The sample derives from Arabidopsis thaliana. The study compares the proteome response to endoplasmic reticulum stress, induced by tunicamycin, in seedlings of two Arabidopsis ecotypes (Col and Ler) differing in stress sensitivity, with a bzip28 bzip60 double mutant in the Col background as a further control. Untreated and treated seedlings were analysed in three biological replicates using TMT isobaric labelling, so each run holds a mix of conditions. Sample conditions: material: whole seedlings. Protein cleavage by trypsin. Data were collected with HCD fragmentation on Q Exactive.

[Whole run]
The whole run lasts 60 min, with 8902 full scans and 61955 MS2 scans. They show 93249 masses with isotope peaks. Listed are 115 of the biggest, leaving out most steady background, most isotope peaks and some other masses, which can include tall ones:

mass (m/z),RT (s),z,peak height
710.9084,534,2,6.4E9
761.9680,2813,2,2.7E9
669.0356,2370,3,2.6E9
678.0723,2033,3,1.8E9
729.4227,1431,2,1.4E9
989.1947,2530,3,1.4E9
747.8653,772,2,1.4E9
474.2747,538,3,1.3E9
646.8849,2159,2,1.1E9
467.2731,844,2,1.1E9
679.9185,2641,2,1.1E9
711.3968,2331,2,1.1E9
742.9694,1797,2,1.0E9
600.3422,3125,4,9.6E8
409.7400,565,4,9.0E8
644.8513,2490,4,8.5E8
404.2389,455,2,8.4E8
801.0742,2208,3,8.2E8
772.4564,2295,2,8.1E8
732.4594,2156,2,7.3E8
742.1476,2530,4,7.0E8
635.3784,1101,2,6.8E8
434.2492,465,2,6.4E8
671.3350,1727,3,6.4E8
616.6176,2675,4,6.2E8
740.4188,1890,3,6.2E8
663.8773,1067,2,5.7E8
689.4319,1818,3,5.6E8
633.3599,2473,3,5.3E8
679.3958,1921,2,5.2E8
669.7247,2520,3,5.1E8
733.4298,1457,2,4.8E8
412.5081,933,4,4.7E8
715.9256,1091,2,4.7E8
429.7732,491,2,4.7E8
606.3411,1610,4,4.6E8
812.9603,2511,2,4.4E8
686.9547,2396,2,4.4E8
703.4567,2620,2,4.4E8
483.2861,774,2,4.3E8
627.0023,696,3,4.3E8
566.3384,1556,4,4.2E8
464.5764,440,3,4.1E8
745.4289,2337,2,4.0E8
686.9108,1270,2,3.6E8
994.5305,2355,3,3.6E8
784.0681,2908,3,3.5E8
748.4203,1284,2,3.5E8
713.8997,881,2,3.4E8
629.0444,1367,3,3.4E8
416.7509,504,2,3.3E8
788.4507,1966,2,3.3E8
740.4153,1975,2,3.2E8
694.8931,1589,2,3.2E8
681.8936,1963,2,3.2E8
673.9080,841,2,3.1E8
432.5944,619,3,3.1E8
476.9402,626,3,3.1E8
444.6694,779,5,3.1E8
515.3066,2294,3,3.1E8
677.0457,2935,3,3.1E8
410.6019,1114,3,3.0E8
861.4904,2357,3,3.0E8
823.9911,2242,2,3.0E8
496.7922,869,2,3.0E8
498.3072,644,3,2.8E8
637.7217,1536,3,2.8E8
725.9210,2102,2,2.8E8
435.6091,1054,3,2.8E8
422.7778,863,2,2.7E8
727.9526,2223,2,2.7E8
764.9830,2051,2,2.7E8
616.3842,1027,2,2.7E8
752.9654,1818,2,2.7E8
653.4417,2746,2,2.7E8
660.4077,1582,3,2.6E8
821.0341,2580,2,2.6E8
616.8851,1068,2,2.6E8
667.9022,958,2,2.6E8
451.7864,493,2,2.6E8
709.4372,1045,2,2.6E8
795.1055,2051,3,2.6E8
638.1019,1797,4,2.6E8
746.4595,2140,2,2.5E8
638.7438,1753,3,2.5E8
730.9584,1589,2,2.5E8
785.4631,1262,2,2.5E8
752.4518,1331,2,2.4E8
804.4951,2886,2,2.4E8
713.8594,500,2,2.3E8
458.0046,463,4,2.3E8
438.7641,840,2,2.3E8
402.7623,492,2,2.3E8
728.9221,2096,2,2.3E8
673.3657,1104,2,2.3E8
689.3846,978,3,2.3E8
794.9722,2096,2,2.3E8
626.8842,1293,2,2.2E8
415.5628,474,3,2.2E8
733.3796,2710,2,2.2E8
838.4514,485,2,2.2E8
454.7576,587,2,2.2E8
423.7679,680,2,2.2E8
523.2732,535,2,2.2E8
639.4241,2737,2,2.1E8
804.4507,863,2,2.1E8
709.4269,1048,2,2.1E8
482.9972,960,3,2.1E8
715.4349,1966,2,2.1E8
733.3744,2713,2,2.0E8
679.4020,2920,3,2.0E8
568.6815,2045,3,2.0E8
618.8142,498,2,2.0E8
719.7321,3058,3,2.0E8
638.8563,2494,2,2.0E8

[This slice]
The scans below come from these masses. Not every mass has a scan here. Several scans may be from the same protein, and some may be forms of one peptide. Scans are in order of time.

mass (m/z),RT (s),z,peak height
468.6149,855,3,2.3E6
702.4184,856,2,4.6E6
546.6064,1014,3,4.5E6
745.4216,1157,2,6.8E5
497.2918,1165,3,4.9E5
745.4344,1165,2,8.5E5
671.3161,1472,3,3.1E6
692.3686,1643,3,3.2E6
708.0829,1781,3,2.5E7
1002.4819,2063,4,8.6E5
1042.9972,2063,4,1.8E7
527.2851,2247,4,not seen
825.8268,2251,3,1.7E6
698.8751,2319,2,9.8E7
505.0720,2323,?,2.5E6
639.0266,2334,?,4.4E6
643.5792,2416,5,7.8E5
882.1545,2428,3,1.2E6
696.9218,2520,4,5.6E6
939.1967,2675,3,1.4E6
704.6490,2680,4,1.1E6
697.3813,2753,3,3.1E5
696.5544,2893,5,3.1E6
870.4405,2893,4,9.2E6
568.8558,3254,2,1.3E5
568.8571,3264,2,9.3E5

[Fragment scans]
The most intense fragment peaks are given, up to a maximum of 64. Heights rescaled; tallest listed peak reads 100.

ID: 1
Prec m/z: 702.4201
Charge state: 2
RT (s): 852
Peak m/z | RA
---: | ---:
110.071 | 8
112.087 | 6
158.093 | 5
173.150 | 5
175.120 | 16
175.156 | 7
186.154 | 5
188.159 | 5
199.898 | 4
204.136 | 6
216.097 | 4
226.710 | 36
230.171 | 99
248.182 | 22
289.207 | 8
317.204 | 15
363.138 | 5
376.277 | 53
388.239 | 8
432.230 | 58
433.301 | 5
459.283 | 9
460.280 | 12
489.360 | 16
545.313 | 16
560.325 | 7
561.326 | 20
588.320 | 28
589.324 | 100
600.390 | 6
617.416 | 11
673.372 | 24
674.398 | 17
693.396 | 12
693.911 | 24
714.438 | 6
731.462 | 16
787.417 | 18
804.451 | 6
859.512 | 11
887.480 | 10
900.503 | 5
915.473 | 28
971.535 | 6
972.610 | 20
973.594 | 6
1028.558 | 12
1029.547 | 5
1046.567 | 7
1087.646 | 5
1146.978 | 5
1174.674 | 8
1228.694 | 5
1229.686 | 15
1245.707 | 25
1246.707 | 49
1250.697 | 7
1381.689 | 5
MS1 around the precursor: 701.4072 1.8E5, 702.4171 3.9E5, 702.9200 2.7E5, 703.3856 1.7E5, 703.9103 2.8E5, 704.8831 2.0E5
Candidate sequences: {"(tmt)-SDLQNQLK(tmt)": "99%"}
Ion assignments: intact tag = 230.171 | a(1) = 289.207 | b(1) = 317.204 | y(1) = 376.277 | b(2) = 432.230 | y(2) = 489.360 | b(3) = 545.313 | y(3)-NH3 = 600.390 | y(3) = 617.416 | b(4) = 673.372 | precursor-NH3^2 = 693.911 | y(4)-NH3 = 714.438 | y(4) = 731.462 | b(5) = 787.417 | y(5) = 859.512 | a(6) = 887.480 | b(6) = 915.473 | y(6) = 972.610 | b(7) = 1028.558 | b(7)+i = 1029.547

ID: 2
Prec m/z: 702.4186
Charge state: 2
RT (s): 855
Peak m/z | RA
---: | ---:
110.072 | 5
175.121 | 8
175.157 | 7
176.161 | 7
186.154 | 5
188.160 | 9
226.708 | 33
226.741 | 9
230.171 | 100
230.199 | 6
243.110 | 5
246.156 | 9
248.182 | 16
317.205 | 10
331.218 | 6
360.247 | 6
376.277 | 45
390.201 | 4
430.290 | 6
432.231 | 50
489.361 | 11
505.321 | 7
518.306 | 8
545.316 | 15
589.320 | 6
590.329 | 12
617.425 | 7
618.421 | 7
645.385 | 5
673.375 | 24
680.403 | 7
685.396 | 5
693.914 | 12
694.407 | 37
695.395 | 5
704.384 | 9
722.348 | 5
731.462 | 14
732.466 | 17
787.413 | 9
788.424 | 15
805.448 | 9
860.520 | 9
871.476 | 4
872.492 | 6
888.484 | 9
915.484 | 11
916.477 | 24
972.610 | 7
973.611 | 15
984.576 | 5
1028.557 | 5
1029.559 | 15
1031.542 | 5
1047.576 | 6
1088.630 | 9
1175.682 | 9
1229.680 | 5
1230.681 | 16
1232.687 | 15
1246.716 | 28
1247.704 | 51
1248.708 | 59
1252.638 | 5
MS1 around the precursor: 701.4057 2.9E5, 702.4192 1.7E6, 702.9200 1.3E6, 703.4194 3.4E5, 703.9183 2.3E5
Same precursor as scan 1 and at about the same time. Shared peaks include scan 1's b(5), b(6), b(7), y(1), y(2), y(3), y(4) and y(6).
Candidate sequences: {"(tmt)-SDLQNQLK(tmt)": "90%"}
Ion assignments: intact tag = 230.171 | b(1) = 317.205 | y(1) = 376.277 | b(2) = 432.231 | y(2) = 489.361 | b(3) = 545.316 | y(3) = 617.425 | a(4) = 645.385 | b(4) = 673.375 | precursor-NH3^2 = 693.914 | y(4) = 731.462 | b(5) = 787.413 | b(6) = 915.484 | y(6) = 972.610 | b(7) = 1028.557

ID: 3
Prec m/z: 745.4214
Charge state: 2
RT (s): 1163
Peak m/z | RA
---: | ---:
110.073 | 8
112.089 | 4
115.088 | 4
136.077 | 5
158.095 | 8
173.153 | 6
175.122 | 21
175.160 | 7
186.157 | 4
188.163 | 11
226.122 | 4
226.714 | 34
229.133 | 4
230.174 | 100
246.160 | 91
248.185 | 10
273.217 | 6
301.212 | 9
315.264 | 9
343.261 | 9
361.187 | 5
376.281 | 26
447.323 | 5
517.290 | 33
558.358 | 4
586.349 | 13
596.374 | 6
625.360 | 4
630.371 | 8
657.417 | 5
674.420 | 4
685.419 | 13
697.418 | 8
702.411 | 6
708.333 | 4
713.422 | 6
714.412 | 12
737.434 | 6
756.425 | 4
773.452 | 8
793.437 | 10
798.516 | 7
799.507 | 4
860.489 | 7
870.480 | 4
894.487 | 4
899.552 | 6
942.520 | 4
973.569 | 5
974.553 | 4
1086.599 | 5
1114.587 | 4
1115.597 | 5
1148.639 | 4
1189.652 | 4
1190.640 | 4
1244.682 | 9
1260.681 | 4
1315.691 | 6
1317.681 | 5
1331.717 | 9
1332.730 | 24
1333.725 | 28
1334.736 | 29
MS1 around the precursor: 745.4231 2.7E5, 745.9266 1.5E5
Candidate sequences: {"(tmt)-ATDIYTGYK(tmt)": "90%"}
Ion assignments: immonium Y = 136.077 | intact tag = 230.174 | a(1) = 273.217 | b(1) = 301.212 | y(1) = 376.281 | b(3) = 517.290 | y(3) = 596.374 | b(4) = 630.371 | y(4) = 697.418 | b(5) = 793.437 | y(5) = 860.489 | b(6) = 894.487 | y(6) = 973.569 | b(8) = 1114.587 | b(8)+i = 1115.597 | y(8) = 1189.652 | y(8)+i = 1190.640

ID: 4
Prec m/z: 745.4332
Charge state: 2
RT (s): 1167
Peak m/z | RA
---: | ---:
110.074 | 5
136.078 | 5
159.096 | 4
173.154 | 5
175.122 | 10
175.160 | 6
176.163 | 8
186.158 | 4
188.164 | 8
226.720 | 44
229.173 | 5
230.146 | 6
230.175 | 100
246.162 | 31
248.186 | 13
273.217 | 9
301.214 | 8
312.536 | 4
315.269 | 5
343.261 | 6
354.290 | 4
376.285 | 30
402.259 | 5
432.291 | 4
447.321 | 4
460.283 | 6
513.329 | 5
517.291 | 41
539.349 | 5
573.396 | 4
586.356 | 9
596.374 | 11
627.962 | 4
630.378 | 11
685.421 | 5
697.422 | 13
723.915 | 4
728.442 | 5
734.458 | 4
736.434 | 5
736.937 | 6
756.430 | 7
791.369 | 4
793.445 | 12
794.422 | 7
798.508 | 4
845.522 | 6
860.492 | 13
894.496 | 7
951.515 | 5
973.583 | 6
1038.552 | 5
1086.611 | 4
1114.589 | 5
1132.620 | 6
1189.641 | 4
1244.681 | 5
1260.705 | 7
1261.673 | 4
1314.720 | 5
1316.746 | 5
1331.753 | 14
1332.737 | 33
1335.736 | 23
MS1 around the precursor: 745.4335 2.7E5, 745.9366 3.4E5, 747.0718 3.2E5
Same precursor as scan 3 and at about the same time. The peaks in common include scan 3's b(6), b(8), y(1), y(3), y(4), y(5), y(6) and y(8).
Candidate sequences: {"(tmt)-ATDIYTGYK(tmt)": "99%"}
Ion assignments: immonium Y = 136.078 | intact tag = 230.175 | a(1) = 273.217 | b(1) = 301.214 | y(1) = 376.285 | b(2) = 402.259 | b(3) = 517.291 | y(2) = 539.349 | y(3) = 596.374 | b(4) = 630.378 | y(4) = 697.422 | precursor-H2O^2 = 736.434 | precursor-H2O^2+i = 736.937 | b(5) = 793.445 | y(5) = 860.492 | b(6) = 894.496 | b(7) = 951.515 | y(6) = 973.583 | b(8) = 1114.589 | y(8) = 1189.641

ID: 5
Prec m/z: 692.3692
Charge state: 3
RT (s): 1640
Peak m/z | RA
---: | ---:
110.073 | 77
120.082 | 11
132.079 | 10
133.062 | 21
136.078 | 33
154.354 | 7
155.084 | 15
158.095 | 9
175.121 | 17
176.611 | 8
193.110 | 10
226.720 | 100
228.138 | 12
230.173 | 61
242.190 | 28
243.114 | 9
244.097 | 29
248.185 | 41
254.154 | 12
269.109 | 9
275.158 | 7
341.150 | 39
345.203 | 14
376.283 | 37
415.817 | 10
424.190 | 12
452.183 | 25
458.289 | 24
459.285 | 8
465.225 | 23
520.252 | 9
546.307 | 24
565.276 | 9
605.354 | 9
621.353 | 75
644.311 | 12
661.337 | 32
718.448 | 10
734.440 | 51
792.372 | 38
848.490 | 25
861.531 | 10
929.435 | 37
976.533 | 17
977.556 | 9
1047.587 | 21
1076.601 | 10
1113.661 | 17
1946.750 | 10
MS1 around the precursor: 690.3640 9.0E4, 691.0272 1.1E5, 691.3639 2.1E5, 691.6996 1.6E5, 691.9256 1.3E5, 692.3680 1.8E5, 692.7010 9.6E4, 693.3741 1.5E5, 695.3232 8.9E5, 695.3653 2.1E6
Candidate sequences: {"(tmt)-DLYINQAVHMDISGNR": "99%"}
Ion assignments: immonium H = 110.073 | immonium Y = 136.078 | y(1)-NH3 = 158.095 | y(1) = 175.121 | int. IN = 228.138 | intact tag = 230.173 | int. NQ = 243.114 | int. HM = 269.109 | b(1) = 345.203 | b(2) = 458.289 | b(2)+i = 459.285 | y(8)^2 = 465.225 | y(5) = 546.307 | b(3) = 621.353 | y(6)-NH3 = 644.311 | y(6) = 661.337 | b(4) = 734.440 | y(7) = 792.372 | b(5) = 848.490 | y(8) = 929.435 | b(6) = 976.533 | b(7) = 1047.587

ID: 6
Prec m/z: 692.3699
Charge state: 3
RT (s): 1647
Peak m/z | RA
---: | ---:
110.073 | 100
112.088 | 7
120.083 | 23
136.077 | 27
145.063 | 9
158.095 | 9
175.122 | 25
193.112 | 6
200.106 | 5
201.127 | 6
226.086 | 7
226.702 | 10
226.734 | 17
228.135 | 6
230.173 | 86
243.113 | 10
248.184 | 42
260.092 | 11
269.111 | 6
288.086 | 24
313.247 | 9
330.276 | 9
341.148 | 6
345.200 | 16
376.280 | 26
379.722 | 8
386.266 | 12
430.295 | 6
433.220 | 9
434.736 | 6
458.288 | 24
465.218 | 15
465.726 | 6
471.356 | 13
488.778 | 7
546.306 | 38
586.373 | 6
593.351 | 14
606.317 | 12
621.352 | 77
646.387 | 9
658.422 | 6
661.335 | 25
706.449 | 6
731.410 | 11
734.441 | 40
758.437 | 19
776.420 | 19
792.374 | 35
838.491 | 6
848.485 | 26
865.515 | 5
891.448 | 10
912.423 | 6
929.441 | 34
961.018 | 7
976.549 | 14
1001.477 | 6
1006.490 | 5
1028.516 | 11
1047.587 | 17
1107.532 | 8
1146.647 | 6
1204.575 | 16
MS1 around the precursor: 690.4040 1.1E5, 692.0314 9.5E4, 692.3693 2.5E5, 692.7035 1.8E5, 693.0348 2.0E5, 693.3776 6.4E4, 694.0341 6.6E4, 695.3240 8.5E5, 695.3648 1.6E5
Same precursor as scan 5 and at about the same time. Shared peaks include scan 5's b(6), b(7), y(1), y(5), y(6), y(7), y(8) and y(8)^2.
Candidate sequences: {"(tmt)-DLYINQAVHMDISGNR": "99%"}
Ion assignments: immonium H = 110.073 | immonium R-NH3 = 112.088 | immonium Y = 136.077 | int. SG = 145.063 | y(1)-NH3 = 158.095 | y(1) = 175.122 | int. QA = 200.106 | int. IS = 201.127 | int. IN = 228.135 | intact tag = 230.173 | int. NQ = 243.113 | int. HM = 269.111 | b(1) = 345.200 | a(2) = 430.295 | y(4) = 433.220 | b(2) = 458.288 | y(8)^2 = 465.218 | y(8)^2+i = 465.726 | y(5) = 546.306 | a(3) = 593.351 | b(3) = 621.352 | y(6) = 661.335 | a(4) = 706.449 | b(4) = 734.441 | y(7) = 792.374 | b(5) = 848.485 | y(8)-NH3 = 912.423 | y(8) = 929.441 | b(6) = 976.549 | y(9) = 1028.516 | b(7) = 1047.587 | b(8) = 1146.647

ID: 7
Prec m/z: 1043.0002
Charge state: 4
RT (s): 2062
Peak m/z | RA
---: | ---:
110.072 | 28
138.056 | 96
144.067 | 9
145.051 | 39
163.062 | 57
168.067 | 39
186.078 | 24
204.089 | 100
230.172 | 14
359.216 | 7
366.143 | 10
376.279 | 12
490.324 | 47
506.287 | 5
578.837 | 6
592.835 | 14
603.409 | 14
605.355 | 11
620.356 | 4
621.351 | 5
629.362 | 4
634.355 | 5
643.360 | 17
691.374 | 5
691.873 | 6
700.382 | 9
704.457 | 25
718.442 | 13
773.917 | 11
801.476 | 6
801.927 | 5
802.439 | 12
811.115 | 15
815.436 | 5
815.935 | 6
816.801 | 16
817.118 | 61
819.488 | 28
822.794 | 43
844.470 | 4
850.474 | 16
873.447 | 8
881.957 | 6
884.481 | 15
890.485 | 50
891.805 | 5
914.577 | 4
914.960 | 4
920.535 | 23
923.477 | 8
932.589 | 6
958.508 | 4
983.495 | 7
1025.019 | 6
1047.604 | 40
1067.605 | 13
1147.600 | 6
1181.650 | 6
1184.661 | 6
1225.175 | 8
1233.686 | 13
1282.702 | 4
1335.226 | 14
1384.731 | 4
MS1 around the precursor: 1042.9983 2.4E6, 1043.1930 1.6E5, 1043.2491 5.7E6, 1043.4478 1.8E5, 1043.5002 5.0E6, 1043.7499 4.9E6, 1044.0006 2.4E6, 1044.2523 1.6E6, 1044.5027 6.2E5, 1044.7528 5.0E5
Candidate sequences: {"(tmt)-EFVLTLDHTNFTDTINK(tmt), glycosylated (about 1703 Da of glycan, composition uncertain)": "90%"}
Ion assignments: immonium H = 110.072 | HexNAc fragment oxonium = 138.056 | HexNAc fragment oxonium = 144.067 | HexNAc-2H2O oxonium = 168.067 | HexNAc-H2O oxonium = 186.078 | HexNAc oxonium = 204.089 | intact tag = 230.172 | b(1) = 359.216 | HexHexNAc oxonium = 366.143 | y(1) = 376.279 | y(2) = 490.324 | b(2) = 506.287 | b(8)^2 = 592.835 | y(3) = 603.409 | b(3) = 605.355 | b(9)-H2O^2 = 634.355 | b(9)^2 = 643.360 | b(10)-H2O^2 = 691.374 | b(10)-NH3^2 = 691.873 | b(10)^2 = 700.382 | y(4) = 704.457 | b(4) = 718.442 | b(11)^2 = 773.917 | b(5)-H2O = 801.476 | b(12)-H2O^2 = 815.436 | b(12)-NH3^2 = 815.935 | b(5) = 819.488 | Y0^3 = 822.794 | b(13)-NH3^2 = 873.447 | b(13)^2 = 881.957 | Y1^3 = 890.485 | y(6) = 920.535 | b(14)-H2O^2 = 923.477 | b(7) = 1047.604 | y(7) = 1067.605 | y(8) = 1181.650 | b(8) = 1184.661 | Y0^2 = 1233.686 | y(9) = 1282.702 | Y1^2 = 1335.226

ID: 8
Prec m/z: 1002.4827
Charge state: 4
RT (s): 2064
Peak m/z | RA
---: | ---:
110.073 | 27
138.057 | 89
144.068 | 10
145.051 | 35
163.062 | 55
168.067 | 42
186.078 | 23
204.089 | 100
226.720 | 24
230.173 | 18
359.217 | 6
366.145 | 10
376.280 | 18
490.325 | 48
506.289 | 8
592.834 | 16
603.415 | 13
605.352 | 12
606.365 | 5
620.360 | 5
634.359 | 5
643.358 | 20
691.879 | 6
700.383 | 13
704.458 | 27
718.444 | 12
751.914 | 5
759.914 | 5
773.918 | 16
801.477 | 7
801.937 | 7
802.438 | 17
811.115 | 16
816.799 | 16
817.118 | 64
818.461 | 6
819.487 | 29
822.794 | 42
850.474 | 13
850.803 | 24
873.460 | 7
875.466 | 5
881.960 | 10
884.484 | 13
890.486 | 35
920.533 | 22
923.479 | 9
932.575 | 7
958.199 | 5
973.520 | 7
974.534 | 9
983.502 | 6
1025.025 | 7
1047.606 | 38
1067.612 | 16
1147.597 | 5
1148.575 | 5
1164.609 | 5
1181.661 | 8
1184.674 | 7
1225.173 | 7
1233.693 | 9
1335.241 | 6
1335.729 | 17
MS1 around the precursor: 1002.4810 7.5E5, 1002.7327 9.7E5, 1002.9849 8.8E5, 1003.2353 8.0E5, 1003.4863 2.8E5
Candidate sequences: {"(tmt)-EFVLTLDHTNFTDTINK(tmt) with an N-glycan of about 1541 Da, composition not settled": "90%"}
Ion assignments: immonium H = 110.073 | HexNAc fragment oxonium = 138.057 | HexNAc fragment oxonium = 144.068 | HexNAc-2H2O oxonium = 168.067 | HexNAc-H2O oxonium = 186.078 | HexNAc oxonium = 204.089 | intact tag = 230.173 | b(1) = 359.217 | HexHexNAc oxonium = 366.145 | y(1) = 376.280 | y(2) = 490.325 | b(2) = 506.289 | b(8)^2 = 592.834 | y(3) = 603.415 | b(3) = 605.352 | b(3)+i = 606.365 | b(9)-H2O^2 = 634.359 | b(9)^2 = 643.358 | b(10)-NH3^2 = 691.879 | b(10)^2 = 700.383 | y(4) = 704.458 | b(4) = 718.444 | b(11)^2 = 773.918 | b(5)-H2O = 801.477 | b(5) = 819.487 | Y0^3 = 822.794 | b(13)-NH3^2 = 873.460 | b(13)^2 = 881.960 | Y1^3 = 890.486 | y(6) = 920.533 | b(14)-H2O^2 = 923.479 | b(6) = 932.575 | b(7) = 1047.606 | y(7) = 1067.612 | y(8)-NH3 = 1164.609 | y(8) = 1181.661 | b(8) = 1184.674 | Y0^2 = 1233.693 | Y1^2 = 1335.241 | Y1^2+i = 1335.729

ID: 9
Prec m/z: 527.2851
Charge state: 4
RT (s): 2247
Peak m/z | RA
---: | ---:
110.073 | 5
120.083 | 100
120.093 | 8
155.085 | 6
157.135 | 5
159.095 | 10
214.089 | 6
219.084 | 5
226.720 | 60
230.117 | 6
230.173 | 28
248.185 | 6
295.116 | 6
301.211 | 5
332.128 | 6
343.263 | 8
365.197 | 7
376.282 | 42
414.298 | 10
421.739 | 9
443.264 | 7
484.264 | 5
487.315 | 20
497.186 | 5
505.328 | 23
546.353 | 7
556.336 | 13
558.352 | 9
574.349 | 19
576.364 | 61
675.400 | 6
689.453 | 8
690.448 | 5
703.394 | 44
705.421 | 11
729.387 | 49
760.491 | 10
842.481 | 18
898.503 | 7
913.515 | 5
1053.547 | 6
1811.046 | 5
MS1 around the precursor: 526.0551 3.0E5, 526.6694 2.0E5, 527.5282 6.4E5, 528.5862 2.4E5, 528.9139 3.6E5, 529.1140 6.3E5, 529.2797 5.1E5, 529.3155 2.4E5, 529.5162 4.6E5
Candidate sequences: {"(tmt)-LSGSEFDSFM(ox)AIAEK(tmt)": "99%"}
Ion assignments: immonium F = 120.083 | int. M(ox)A = 219.084 | intact tag = 230.173 | int. FM(ox) = 295.116 | b(1) = 343.263 | y(1) = 376.282 | b(3) = 487.315 | int. DSFM(ox) = 497.186 | y(2) = 505.328 | a(4) = 546.353 | b(4)-H2O = 556.336 | y(3)-H2O = 558.352 | b(4) = 574.349 | y(3) = 576.364 | a(5) = 675.400 | y(4) = 689.453 | y(4)+i = 690.448 | b(5) = 703.394 | y(5) = 760.491

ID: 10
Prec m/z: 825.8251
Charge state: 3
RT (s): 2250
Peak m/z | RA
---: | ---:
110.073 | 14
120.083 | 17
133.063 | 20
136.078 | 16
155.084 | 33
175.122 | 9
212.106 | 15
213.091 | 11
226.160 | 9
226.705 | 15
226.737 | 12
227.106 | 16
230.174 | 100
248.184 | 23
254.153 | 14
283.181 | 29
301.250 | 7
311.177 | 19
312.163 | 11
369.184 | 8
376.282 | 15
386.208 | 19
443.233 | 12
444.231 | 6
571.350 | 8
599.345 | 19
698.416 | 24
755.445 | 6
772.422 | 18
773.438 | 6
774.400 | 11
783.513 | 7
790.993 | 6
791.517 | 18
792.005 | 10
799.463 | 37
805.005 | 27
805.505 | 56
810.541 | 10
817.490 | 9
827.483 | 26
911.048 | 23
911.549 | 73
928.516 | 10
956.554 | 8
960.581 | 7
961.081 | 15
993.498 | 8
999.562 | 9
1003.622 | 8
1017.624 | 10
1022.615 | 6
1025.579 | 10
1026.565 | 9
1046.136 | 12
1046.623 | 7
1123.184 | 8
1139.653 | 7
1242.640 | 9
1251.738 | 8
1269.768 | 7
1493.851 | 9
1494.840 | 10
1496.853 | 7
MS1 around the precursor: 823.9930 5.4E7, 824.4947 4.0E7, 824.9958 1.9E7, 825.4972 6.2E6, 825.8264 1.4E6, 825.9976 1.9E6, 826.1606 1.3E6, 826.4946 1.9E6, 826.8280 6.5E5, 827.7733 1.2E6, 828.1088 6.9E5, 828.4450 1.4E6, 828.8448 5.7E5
Candidate sequences: {"(tmt)-GPNTVTPEILK(tmt)PDVIGPGVN": "99%"}
Ion assignments: y(1) = 133.063 | int. GPG = 212.106 | intact tag = 230.174 | int. PGV = 254.153 | int. GPGV = 311.177 | int. PDV = 312.163 | y(4)-NH3 = 369.184 | y(4) = 386.208 | y(5) = 443.233 | y(5)+i = 444.231 | a(4) = 571.350 | b(4) = 599.345 | b(5) = 698.416 | b(6) = 799.463 | b(11)^2 = 805.005 | int. PEILK(tmt) = 810.541 | b(13)^2 = 911.048 | b(14)^2 = 960.581 | b(14)^2+i = 961.081 | y(18)^2 = 1046.623 | b(10) = 1251.738

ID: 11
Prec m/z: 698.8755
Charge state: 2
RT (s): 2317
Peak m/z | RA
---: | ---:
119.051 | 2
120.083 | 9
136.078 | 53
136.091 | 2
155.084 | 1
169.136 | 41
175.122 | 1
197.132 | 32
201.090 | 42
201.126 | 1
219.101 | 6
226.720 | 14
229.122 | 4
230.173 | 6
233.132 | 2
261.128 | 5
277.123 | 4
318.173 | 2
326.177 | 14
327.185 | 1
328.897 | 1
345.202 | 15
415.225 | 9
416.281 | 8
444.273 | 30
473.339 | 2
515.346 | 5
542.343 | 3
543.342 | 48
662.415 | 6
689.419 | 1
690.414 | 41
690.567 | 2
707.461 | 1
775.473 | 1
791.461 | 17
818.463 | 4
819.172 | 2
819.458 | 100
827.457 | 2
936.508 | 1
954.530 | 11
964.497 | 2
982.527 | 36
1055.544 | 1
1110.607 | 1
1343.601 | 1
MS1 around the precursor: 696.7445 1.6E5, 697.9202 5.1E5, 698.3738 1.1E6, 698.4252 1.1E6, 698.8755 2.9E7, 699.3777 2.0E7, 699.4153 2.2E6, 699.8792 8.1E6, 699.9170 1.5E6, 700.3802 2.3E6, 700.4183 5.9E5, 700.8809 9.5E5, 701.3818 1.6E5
Candidate sequences: {"(tmt)-DVVFEYPVEA": "99%"}
Ion assignments: immonium F = 120.083 | immonium Y = 136.078 | int. PV-CO = 169.136 | int. PV = 197.132 | y(2)-H2O = 201.090 | int. VE-CO = 201.126 | y(2) = 219.101 | int. VE = 229.122 | intact tag = 230.173 | int. YP-CO = 233.132 | int. YP = 261.128 | int. FE = 277.123 | y(3) = 318.173 | int. PVE = 326.177 | int. PVE+i = 327.185 | b(1) = 345.202 | y(4) = 415.225 | a(2) = 416.281 | b(2) = 444.273 | a(3) = 515.346 | b(3) = 543.342 | a(4) = 662.415 | b(4) = 690.414 | a(5) = 791.461 | b(5) = 819.458 | a(6) = 954.530 | b(6) = 982.527

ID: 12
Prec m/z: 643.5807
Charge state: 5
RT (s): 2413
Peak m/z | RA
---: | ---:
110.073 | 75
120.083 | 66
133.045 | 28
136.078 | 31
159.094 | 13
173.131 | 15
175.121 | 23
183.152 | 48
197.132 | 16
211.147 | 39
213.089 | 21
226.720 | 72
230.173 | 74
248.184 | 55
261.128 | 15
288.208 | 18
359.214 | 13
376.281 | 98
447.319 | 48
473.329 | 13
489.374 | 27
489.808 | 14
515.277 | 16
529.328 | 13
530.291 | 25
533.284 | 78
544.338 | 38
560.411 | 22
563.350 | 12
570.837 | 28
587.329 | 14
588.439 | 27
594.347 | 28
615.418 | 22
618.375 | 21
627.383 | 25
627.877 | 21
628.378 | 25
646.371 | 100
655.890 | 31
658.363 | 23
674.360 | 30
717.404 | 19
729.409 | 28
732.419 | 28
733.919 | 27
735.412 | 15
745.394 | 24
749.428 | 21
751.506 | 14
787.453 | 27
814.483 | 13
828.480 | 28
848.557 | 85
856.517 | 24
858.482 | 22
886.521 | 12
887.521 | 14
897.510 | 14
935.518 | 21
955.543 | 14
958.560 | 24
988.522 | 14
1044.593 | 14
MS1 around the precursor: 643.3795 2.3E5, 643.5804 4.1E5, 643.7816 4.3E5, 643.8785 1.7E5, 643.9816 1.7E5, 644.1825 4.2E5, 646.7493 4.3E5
Candidate sequences: {"(tmt)-ESSIPLITVFDK(tmt)DPNNHPYVIK(tmt)": "90%"}
Ion assignments: immonium H = 110.073 | immonium F = 120.083 | immonium Y = 136.078 | intact tag = 230.173 | b(1) = 359.214 | y(1) = 376.281 | y(2) = 489.374 | b(3)-H2O = 515.277 | b(3) = 533.284 | y(3) = 588.439 | a(4) = 618.375 | b(4) = 646.371 | y(9)^2 = 655.890 | y(4) = 751.506 | y(5) = 848.557 | b(6) = 856.517 | b(12)-NH3^2 = 886.521

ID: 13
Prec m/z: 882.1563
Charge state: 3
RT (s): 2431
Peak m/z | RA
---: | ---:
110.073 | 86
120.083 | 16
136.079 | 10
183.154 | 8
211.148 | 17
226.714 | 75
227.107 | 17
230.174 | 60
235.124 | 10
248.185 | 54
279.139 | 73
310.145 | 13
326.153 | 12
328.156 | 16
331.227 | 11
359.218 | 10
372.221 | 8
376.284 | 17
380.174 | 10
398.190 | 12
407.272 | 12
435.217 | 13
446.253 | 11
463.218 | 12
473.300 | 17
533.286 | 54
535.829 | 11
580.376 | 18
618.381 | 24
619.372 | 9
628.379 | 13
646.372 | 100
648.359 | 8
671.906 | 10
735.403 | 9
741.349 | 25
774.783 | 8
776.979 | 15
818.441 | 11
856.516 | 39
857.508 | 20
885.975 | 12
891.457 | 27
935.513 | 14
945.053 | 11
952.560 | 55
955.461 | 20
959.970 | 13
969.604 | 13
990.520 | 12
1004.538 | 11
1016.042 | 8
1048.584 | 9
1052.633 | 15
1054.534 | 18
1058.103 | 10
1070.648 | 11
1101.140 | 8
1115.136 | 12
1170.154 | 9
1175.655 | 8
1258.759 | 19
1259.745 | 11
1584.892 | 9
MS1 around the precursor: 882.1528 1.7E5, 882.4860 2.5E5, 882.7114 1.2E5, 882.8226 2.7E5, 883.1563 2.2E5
Against scan 12, the neutral mass is about 569.42 Da lighter. Shared peaks include scan 12's b(1), b(3), b(4) and b(6). Moved by the same mass: scan 12's y(5) to 279.139 (y(2) here).
Candidate sequences: {"(tmt)-ESSIPLITVFDK(tmt)DPNNHPY": "99%"}
Ion assignments: immonium H = 110.073 | immonium F = 120.083 | immonium Y = 136.079 | int. IP-CO = 183.154 | int. IP = 211.148 | intact tag = 230.174 | int. HP = 235.124 | y(2) = 279.139 | int. PNN = 326.153 | a(1) = 331.227 | b(1) = 359.218 | y(3)-H2O = 398.190 | b(2) = 446.253 | int. PNNH = 463.218 | int. DK(tmt) = 473.300 | b(3) = 533.286 | a(4) = 618.381 | b(4) = 646.372 | int. FDK(tmt)D = 735.403 | y(6) = 741.349 | b(6) = 856.516 | b(6)+i = 857.508 | y(13)-H2O^2 = 885.975 | b(13)^2 = 952.560 | b(7) = 969.604 | b(8)-H2O = 1052.633 | b(15)^2 = 1058.103 | b(8) = 1070.648 | b(16)^2 = 1115.136

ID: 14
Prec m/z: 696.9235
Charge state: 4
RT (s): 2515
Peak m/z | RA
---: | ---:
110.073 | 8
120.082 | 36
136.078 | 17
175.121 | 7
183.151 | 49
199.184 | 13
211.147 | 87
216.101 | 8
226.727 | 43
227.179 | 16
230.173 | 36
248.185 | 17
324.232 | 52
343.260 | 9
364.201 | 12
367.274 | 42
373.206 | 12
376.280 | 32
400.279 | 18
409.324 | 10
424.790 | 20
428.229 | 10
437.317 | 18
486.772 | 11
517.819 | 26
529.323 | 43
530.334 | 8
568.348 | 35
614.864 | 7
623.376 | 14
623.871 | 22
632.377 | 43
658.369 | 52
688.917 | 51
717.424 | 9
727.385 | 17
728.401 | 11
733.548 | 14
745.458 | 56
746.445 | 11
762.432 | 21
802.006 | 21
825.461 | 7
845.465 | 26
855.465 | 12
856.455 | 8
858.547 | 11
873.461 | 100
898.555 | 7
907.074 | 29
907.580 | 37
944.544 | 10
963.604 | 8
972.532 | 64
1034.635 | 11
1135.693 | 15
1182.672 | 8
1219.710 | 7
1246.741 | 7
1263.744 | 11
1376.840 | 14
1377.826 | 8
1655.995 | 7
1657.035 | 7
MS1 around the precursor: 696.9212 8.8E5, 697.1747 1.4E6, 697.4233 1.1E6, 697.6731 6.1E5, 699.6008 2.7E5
Candidate sequences: {"(tmt)-GLEESQVPLIIIQTADDK(tmt)K(tmt)": "99%"}
Ion assignments: int. PL-CO = 183.151 | int. LI-CO = 199.184 | int. PL = 211.147 | int. SQ = 216.101 | int. LI = 227.179 | intact tag = 230.173 | int. PLI = 324.232 | y(2)^2 = 367.274 | y(1) = 376.280 | b(2) = 400.279 | y(3)^2 = 424.790 | int. PLII = 437.317 | y(5)^2 = 517.819 | b(3) = 529.323 | b(3)+i = 530.334 | y(6)^2 = 568.348 | y(7)-H2O^2 = 623.376 | y(7)^2 = 632.377 | b(4) = 658.369 | y(8)^2 = 688.917 | b(5)-H2O = 727.385 | b(5)-H2O+i = 728.401 | y(2) = 733.548 | y(9)^2 = 745.458 | y(10)^2 = 802.006 | a(6) = 845.465 | y(11)^2 = 858.547 | b(6) = 873.461 | y(12)-NH3^2 = 898.555 | y(12)^2 = 907.074 | y(12)^2+i = 907.580 | a(7) = 944.544 | y(4) = 963.604 | b(7) = 972.532 | y(5) = 1034.635 | y(6) = 1135.693 | b(9) = 1182.672 | y(7) = 1263.744 | y(8) = 1376.840 | y(8)+i = 1377.826

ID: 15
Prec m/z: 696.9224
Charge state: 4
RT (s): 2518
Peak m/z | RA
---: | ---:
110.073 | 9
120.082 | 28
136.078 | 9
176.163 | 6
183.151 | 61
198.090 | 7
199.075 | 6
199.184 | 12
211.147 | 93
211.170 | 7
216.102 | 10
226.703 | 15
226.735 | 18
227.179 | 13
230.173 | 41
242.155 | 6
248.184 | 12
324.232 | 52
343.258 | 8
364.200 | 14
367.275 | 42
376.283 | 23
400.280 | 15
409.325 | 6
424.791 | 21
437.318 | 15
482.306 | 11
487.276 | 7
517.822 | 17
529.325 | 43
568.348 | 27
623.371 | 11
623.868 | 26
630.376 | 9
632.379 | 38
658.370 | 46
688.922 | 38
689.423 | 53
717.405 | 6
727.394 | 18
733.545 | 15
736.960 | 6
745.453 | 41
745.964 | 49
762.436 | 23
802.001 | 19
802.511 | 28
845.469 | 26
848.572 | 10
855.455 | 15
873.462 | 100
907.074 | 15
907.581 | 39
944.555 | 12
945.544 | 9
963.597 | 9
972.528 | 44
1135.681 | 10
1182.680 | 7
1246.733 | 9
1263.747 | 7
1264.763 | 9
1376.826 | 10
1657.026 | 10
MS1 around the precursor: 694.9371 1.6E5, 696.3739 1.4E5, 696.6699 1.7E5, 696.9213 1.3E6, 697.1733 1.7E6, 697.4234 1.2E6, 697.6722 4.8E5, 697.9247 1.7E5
Same precursor as scan 14 and at about the same time. Shared peaks include that scan's y(6)^2, y(7), y(7)^2, y(8), y(8)^2, y(9)^2, y(10)^2 and y(12)^2.
Candidate sequences: {"(tmt)-GLEESQVPLIIIQTADDK(tmt)K(tmt)": "99%"}
Ion assignments: int. PL-CO = 183.151 | int. SQ-H2O = 198.090 | int. LI-CO = 199.184 | int. PL = 211.147 | int. SQ = 216.102 | int. LI = 227.179 | intact tag = 230.173 | int. IQ = 242.155 | int. PLI = 324.232 | y(2)^2 = 367.275 | y(1) = 376.283 | b(2) = 400.280 | y(3)^2 = 424.791 | int. PLII = 437.318 | y(4)^2 = 482.306 | y(5)^2 = 517.822 | b(3) = 529.325 | y(6)^2 = 568.348 | y(7)-H2O^2 = 623.371 | y(7)-NH3^2 = 623.868 | a(4) = 630.376 | y(7)^2 = 632.379 | b(4) = 658.370 | y(8)^2 = 688.922 | y(8)^2+i = 689.423 | b(5)-H2O = 727.394 | y(2) = 733.545 | y(9)-NH3^2 = 736.960 | y(9)^2 = 745.453 | y(9)^2+i = 745.964 | y(10)^2 = 802.001 | y(10)^2+i = 802.511 | a(6) = 845.469 | y(3) = 848.572 | b(6)-H2O = 855.455 | b(6) = 873.462 | y(12)^2 = 907.074 | y(4) = 963.597 | b(7) = 972.528 | y(6) = 1135.681 | b(9) = 1182.680 | y(7)-NH3 = 1246.733 | y(7) = 1263.747 | y(7)+i = 1264.763 | y(8) = 1376.826

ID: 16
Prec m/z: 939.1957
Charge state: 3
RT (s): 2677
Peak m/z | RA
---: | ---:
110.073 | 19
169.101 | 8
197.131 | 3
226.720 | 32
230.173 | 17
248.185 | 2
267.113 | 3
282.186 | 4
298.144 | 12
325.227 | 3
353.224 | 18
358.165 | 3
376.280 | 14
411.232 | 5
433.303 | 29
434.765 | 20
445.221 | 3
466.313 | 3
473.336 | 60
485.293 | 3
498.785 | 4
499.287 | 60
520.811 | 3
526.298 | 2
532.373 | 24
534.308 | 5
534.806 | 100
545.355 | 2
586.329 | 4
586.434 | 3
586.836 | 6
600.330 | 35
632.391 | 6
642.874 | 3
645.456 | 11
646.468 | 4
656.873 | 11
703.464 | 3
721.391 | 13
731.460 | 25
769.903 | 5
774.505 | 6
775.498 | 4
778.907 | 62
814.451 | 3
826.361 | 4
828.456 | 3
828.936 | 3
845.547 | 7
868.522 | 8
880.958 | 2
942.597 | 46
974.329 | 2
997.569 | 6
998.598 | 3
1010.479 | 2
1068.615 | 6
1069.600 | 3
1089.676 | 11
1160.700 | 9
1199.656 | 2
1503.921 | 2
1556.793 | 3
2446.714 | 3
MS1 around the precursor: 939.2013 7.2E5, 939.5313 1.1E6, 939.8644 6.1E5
Candidate sequences: {"(tmt)-TLTSVHEAMLEDVAFPAEIVGK(tmt)": "99%"}
Ion assignments: immonium H = 110.073 | int. PA = 169.101 | intact tag = 230.173 | int. HE = 267.113 | int. PAE = 298.144 | int. LED = 358.165 | y(1) = 376.280 | int. PAEI = 411.232 | y(2) = 433.303 | b(6)^2 = 434.765 | int. EAML = 445.221 | b(7)^2 = 499.287 | y(3) = 532.373 | b(8)^2 = 534.806 | b(3) = 545.355 | b(9)^2 = 600.330 | b(4) = 632.391 | y(4) = 645.456 | y(4)+i = 646.468 | b(10)^2 = 656.873 | a(5) = 703.464 | b(11)^2 = 721.391 | b(5) = 731.460 | b(12)-H2O^2 = 769.903 | y(5) = 774.505 | y(5)+i = 775.498 | b(12)^2 = 778.907 | y(6) = 845.547 | b(6) = 868.522 | y(7) = 942.597 | b(7) = 997.569 | b(8) = 1068.615 | b(8)+i = 1069.600 | y(8) = 1089.676 | y(9) = 1160.700 | b(9) = 1199.656 | b(12) = 1556.793

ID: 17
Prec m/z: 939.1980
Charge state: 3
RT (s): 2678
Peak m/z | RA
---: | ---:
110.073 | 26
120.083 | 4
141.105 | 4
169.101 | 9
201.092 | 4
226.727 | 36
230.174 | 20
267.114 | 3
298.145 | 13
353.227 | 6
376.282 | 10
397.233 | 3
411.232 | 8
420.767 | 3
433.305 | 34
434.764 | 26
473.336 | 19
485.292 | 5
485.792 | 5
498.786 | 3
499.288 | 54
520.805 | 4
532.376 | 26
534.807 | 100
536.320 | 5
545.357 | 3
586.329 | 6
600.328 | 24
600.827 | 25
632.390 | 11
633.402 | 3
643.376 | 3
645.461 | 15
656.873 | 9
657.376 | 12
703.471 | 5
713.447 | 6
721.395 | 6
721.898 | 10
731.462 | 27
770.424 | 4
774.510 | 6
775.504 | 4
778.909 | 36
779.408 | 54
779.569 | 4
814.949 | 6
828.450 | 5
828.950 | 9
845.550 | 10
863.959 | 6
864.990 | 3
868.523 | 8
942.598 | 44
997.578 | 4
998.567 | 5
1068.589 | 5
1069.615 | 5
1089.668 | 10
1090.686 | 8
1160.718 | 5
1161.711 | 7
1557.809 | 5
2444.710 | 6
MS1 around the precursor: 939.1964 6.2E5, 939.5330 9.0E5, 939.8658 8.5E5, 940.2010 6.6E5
The same precursor as scan 16 and at about the same time. Shared peaks include scan 16's y(2), y(3), y(4), y(5), y(6), y(7), y(8) and y(9).
Candidate sequences: {"(tmt)-TLTSVHEAMLEDVAFPAEIVGK(tmt)": "99%"}
Ion assignments: immonium H = 110.073 | immonium F = 120.083 | int. PA-CO = 141.105 | int. PA = 169.101 | int. EA = 201.092 | intact tag = 230.174 | int. HE = 267.114 | int. PAE = 298.145 | y(1) = 376.282 | int. PAEI = 411.232 | y(2) = 433.305 | b(6)^2 = 434.764 | b(7)^2 = 499.288 | y(3) = 532.376 | b(8)^2 = 534.807 | b(3) = 545.357 | b(9)^2 = 600.328 | b(9)^2+i = 600.827 | b(4) = 632.390 | b(4)+i = 633.402 | y(4) = 645.461 | b(10)^2 = 656.873 | b(10)^2+i = 657.376 | a(5) = 703.471 | b(5)-H2O = 713.447 | b(11)^2 = 721.395 | b(11)^2+i = 721.898 | b(5) = 731.462 | y(5) = 774.510 | y(5)+i = 775.504 | b(12)^2 = 778.909 | b(12)^2+i = 779.408 | b(13)^2 = 828.450 | b(13)^2+i = 828.950 | y(6) = 845.550 | b(14)^2 = 863.959 | b(6) = 868.523 | y(7) = 942.598 | b(7) = 997.578 | b(7)+i = 998.567 | y(8) = 1089.668 | y(8)+i = 1090.686 | y(9) = 1160.718

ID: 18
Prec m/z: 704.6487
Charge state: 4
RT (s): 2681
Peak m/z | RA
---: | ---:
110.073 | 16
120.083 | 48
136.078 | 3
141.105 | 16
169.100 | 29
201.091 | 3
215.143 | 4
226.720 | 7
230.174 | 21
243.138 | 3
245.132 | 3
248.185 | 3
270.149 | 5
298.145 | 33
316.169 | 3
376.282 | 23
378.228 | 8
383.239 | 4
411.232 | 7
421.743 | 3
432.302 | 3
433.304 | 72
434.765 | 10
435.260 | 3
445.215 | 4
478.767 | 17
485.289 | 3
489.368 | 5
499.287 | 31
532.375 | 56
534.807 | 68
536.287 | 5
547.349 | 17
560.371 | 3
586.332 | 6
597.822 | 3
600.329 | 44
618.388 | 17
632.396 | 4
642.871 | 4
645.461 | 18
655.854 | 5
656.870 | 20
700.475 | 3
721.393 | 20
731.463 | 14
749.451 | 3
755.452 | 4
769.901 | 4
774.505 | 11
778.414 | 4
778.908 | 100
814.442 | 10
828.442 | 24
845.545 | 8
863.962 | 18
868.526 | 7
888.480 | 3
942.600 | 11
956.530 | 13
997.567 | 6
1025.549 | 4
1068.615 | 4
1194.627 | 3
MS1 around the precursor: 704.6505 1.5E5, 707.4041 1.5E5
The same neutral mass as scan 16, at another charge and at about the same time. Shared peaks include that scan's b(12)^2, y(1), y(2), y(3), y(4), y(5), y(6) and y(7).
Candidate sequences: {"(tmt)-TLTSVHEAMLEDVAFPAEIVGK(tmt)": "99%"}
Ion assignments: immonium H = 110.073 | immonium F = 120.083 | int. PA-CO = 141.105 | int. PA = 169.100 | int. EA = 201.091 | int. LT = 215.143 | intact tag = 230.174 | int. LE = 243.138 | int. ML = 245.132 | int. PAE = 298.145 | int. AML = 316.169 | y(1) = 376.282 | int. PAEI = 411.232 | y(2) = 433.304 | b(6)^2 = 434.765 | b(6)^2+i = 435.260 | int. EAML = 445.215 | b(7)^2 = 499.287 | y(3) = 532.375 | b(8)^2 = 534.807 | b(9)^2 = 600.329 | b(4) = 632.396 | y(4) = 645.461 | b(10)^2 = 656.870 | b(11)^2 = 721.393 | b(5) = 731.463 | b(12)-H2O^2 = 769.901 | y(5) = 774.505 | b(12)^2 = 778.908 | b(13)^2 = 828.442 | y(6) = 845.545 | b(14)^2 = 863.962 | b(6) = 868.526 | y(7) = 942.600 | b(7) = 997.567 | b(8) = 1068.615

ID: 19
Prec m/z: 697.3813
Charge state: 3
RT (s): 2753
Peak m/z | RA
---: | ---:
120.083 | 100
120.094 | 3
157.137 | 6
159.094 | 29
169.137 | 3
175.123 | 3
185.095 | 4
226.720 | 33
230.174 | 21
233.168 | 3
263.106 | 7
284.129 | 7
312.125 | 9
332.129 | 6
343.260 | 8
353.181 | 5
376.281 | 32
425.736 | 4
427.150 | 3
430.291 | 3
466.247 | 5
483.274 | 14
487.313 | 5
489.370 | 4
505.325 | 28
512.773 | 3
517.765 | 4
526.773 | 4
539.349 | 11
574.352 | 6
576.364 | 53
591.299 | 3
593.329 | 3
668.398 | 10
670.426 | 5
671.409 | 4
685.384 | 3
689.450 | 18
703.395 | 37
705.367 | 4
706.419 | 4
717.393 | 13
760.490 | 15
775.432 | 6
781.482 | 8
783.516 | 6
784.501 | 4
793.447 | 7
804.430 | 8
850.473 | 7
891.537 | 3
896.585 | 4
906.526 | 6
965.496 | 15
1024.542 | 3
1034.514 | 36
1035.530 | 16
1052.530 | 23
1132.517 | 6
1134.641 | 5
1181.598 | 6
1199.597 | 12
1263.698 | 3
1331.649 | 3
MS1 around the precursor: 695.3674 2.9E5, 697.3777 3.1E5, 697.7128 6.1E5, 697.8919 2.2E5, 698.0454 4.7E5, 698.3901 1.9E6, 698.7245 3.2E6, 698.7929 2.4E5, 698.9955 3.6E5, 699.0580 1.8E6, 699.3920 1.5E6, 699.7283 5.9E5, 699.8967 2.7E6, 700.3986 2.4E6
Relative to scan 9, this peptide measures about 15.99 Da lighter. Shared peaks include scan 9's b(3), b(4), b(5), y(1), y(2), y(3), y(4) and y(5).
Candidate sequences: {"(tmt)-LSGSEFDSFMAIAEK(tmt)": "99%"}
Ion assignments: immonium F = 120.083 | intact tag = 230.174 | int. FD = 263.106 | b(1) = 343.260 | y(1) = 376.281 | b(2) = 430.291 | b(3) = 487.313 | y(2) = 505.325 | b(4) = 574.352 | y(3) = 576.364 | b(5)-H2O = 685.384 | y(4) = 689.450 | b(5) = 703.395 | y(5) = 760.490 | b(6) = 850.473 | y(6) = 891.537 | b(7) = 965.496 | a(8) = 1024.542 | b(8)-H2O = 1034.514 | b(8)-H2O+i = 1035.530 | b(8) = 1052.530 | b(9)-H2O = 1181.598 | b(9) = 1199.597

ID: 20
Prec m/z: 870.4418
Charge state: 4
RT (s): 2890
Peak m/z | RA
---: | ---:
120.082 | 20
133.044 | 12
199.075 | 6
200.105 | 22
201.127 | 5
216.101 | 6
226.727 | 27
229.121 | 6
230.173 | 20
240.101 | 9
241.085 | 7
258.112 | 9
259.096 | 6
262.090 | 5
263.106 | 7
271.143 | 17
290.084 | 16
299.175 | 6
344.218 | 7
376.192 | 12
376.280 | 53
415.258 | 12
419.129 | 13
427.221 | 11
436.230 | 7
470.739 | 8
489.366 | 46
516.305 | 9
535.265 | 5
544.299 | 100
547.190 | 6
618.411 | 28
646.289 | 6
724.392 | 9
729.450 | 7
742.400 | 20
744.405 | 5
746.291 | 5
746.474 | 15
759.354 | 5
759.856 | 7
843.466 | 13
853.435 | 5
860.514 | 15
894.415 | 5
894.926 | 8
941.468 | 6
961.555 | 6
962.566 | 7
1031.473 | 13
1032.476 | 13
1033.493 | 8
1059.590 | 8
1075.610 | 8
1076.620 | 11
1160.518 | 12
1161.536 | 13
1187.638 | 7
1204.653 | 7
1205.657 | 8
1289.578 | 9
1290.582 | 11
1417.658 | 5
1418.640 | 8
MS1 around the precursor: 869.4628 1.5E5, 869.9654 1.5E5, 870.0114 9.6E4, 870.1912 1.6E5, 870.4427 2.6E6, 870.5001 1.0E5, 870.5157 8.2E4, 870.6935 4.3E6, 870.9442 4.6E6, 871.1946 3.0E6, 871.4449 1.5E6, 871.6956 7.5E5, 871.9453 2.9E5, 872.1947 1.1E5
Candidate sequences: {"(tmt)-NAEPTEC(cam)EEQVAQALFDLENTNQELK(tmt)": "99%"}
Ion assignments: immonium F = 120.082 | immonium C(cam) = 133.044 | int. AQ = 200.105 | int. DL-CO = 201.127 | int. NT = 216.101 | int. DL = 229.121 | intact tag = 230.173 | int. EQ-H2O = 240.101 | int. EE-H2O = 241.085 | int. EQ = 258.112 | int. EE = 259.096 | int. EC(cam)-CO = 262.090 | int. FD = 263.106 | int. AQA = 271.143 | int. EC(cam) = 290.084 | int. QVA = 299.175 | b(1) = 344.218 | int. LFD = 376.192 | y(1) = 376.280 | b(2) = 415.258 | int. EC(cam)E = 419.129 | y(2) = 489.366 | a(3) = 516.305 | b(3) = 544.299 | int. C(cam)EEQ = 547.190 | y(3) = 618.411 | b(5)-H2O = 724.392 | y(4)-NH3 = 729.450 | b(5) = 742.400 | y(4) = 746.474 | b(6)-H2O = 853.435 | y(5) = 860.514 | y(6) = 961.555 | y(6)+i = 962.566 | b(7) = 1031.473 | b(7)+i = 1032.476 | b(7)+2i = 1033.493 | y(7) = 1075.610 | b(8) = 1160.518 | b(8)+i = 1161.536 | y(8)-NH3 = 1187.638 | y(8) = 1204.653 | y(8)+i = 1205.657 | b(9) = 1289.578 | b(9)+i = 1290.582

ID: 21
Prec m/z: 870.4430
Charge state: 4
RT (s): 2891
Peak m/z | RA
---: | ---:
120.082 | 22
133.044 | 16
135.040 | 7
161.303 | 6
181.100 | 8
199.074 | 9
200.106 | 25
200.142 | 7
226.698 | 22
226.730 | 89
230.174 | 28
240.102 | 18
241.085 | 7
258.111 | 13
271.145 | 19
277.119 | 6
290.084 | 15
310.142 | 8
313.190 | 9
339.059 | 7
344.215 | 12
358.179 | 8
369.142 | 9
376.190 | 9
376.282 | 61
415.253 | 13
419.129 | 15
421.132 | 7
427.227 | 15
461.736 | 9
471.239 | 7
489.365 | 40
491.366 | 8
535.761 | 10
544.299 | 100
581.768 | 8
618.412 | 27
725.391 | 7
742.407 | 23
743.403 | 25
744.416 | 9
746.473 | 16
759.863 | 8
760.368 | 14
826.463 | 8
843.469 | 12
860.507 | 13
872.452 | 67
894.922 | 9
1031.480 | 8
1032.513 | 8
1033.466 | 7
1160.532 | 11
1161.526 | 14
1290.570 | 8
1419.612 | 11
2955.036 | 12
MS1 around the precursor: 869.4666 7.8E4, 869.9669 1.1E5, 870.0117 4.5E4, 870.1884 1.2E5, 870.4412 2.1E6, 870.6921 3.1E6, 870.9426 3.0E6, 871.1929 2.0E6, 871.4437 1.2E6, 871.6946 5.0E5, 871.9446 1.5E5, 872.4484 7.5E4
Same precursor as scan 20 and at about the same time. The peaks in common include scan 20's b(5), b(7), b(8), y(1), y(2), y(3), y(4) and y(5).
Candidate sequences: {"(tmt)-NAEPTEC(cam)EEQVAQALFDLENTNQELK(tmt)": "90%"}
Ion assignments: immonium F = 120.082 | immonium C(cam) = 133.044 | intact tag = 230.174 | int. AQA = 271.145 | int. QAL = 313.190 | b(1) = 344.215 | int. LFD = 376.190 | y(1) = 376.282 | b(2) = 415.253 | int. EC(cam)E = 419.129 | y(2) = 489.365 | b(3) = 544.299 | y(3) = 618.412 | b(5)-NH3 = 725.391 | b(5) = 742.407 | y(4) = 746.473 | y(5)-NH3 = 843.469 | y(5) = 860.507 | b(7) = 1031.480 | b(8) = 1160.532 | b(8)+i = 1161.526

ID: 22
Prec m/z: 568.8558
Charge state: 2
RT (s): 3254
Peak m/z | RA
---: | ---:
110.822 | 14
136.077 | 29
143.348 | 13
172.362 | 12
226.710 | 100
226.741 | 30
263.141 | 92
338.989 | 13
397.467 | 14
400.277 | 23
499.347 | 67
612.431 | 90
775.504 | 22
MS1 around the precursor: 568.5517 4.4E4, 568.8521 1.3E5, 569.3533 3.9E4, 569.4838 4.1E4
Candidate sequences: {"(tmt)-AVVIYVPF": "99%"}
Ion assignments: immonium Y = 136.077 | y(2) = 263.141 | b(2) = 400.277 | b(3) = 499.347 | b(4) = 612.431 | b(5) = 775.504

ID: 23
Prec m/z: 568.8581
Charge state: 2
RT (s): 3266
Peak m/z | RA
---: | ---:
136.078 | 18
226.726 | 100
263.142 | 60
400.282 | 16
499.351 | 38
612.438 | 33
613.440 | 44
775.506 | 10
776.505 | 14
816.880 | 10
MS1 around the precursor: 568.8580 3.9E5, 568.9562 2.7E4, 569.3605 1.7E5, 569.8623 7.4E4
Same precursor as scan 22 and at about the same time. Recurring here: scan 22's b(2), b(3), b(4), b(5) and y(2).
Candidate sequences: {"(tmt)-AVVIYVPF": "99%"}
Ion assignments: immonium Y = 136.078 | y(2) = 263.142 | b(2) = 400.282 | b(3) = 499.351 | b(4) = 612.438 | b(5) = 775.506

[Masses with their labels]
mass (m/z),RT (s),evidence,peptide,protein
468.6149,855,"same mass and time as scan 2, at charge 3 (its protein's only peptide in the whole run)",(tmt)-SDLQNQLK(tmt),RPL35A (rests on one peptide)
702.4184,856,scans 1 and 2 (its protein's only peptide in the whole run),(tmt)-SDLQNQLK(tmt),RPL35A (rests on one peptide)
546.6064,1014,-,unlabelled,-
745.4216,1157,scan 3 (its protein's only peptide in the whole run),(tmt)-ATDIYTGYK(tmt),Protein kinase superfamily protein (F4JRQ4) (rests on one peptide)
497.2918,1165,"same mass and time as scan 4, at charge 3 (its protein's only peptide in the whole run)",(tmt)-ATDIYTGYK(tmt),Protein kinase superfamily protein (F4JRQ4) (rests on one peptide)
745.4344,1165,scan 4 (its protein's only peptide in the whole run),(tmt)-ATDIYTGYK(tmt),Protein kinase superfamily protein (F4JRQ4) (rests on one peptide)
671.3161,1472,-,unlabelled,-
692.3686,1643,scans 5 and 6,(tmt)-DLYINQAVHMDISGNR,RPS7C
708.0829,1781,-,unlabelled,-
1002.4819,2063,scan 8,"(tmt)-EFVLTLDHTNFTDTINK(tmt), glycosylated (about 1541 Da of glycan, composition uncertain)",PDIL1-1
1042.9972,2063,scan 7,(tmt)-EFVLTLDHTNFTDTINK(tmt) carrying about 1703 Da of N-glycan of unsettled composition,PDIL1-1
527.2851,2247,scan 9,(tmt)-LSGSEFDSFM(ox)AIAEK(tmt),PDIL1-1
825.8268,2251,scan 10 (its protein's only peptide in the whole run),(tmt)-GPNTVTPEILK(tmt)PDVIGPGVN,SBT1.8 (rests on one peptide)
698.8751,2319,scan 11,(tmt)-DVVFEYPVEA,RPS7C
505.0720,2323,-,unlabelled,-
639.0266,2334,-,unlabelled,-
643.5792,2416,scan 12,(tmt)-ESSIPLITVFDK(tmt)DPNNHPYVIK(tmt),PDIL1-1
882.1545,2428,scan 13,(tmt)-ESSIPLITVFDK(tmt)DPNNHPY,PDIL1-1
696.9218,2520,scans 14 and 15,(tmt)-GLEESQVPLIIIQTADDK(tmt)K(tmt),PDIL1-1
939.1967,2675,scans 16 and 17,(tmt)-TLTSVHEAMLEDVAFPAEIVGK(tmt),RPS7C
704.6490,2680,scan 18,(tmt)-TLTSVHEAMLEDVAFPAEIVGK(tmt),RPS7C
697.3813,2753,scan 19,(tmt)-LSGSEFDSFMAIAEK(tmt),PDIL1-1
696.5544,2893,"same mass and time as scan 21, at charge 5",(tmt)-NAEPTEC(cam)EEQVAQALFDLENTNQELK(tmt),RPS7C
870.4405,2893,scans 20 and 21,(tmt)-NAEPTEC(cam)EEQVAQALFDLENTNQELK(tmt),RPS7C
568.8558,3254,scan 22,(tmt)-AVVIYVPF,RPS7C (or a close relative)
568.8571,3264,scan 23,(tmt)-AVVIYVPF,RPS7C (or a close relative)

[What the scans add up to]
- Scans 5, 6, 11, 16, 17, 18, 20, 21, 22 and 23: 5 peptides of Small ribosomal subunit protein eS7x (RPS7C, Q8LD03). These scans cover residues 13-38, 43-58, 60-67, 118-139 and 181-190 of its 190 residues. 1 of the peptides could also come from a close relative.
- Scans 7, 8, 9, 12, 13, 14, 15 and 19: 5 peptides of Protein disulfide isomerase-like 1-1 (PDIL1-1, Q9XI01). These scans cover residues 30-46, 171-185, 240-261 and 318-336 of its 501 residues.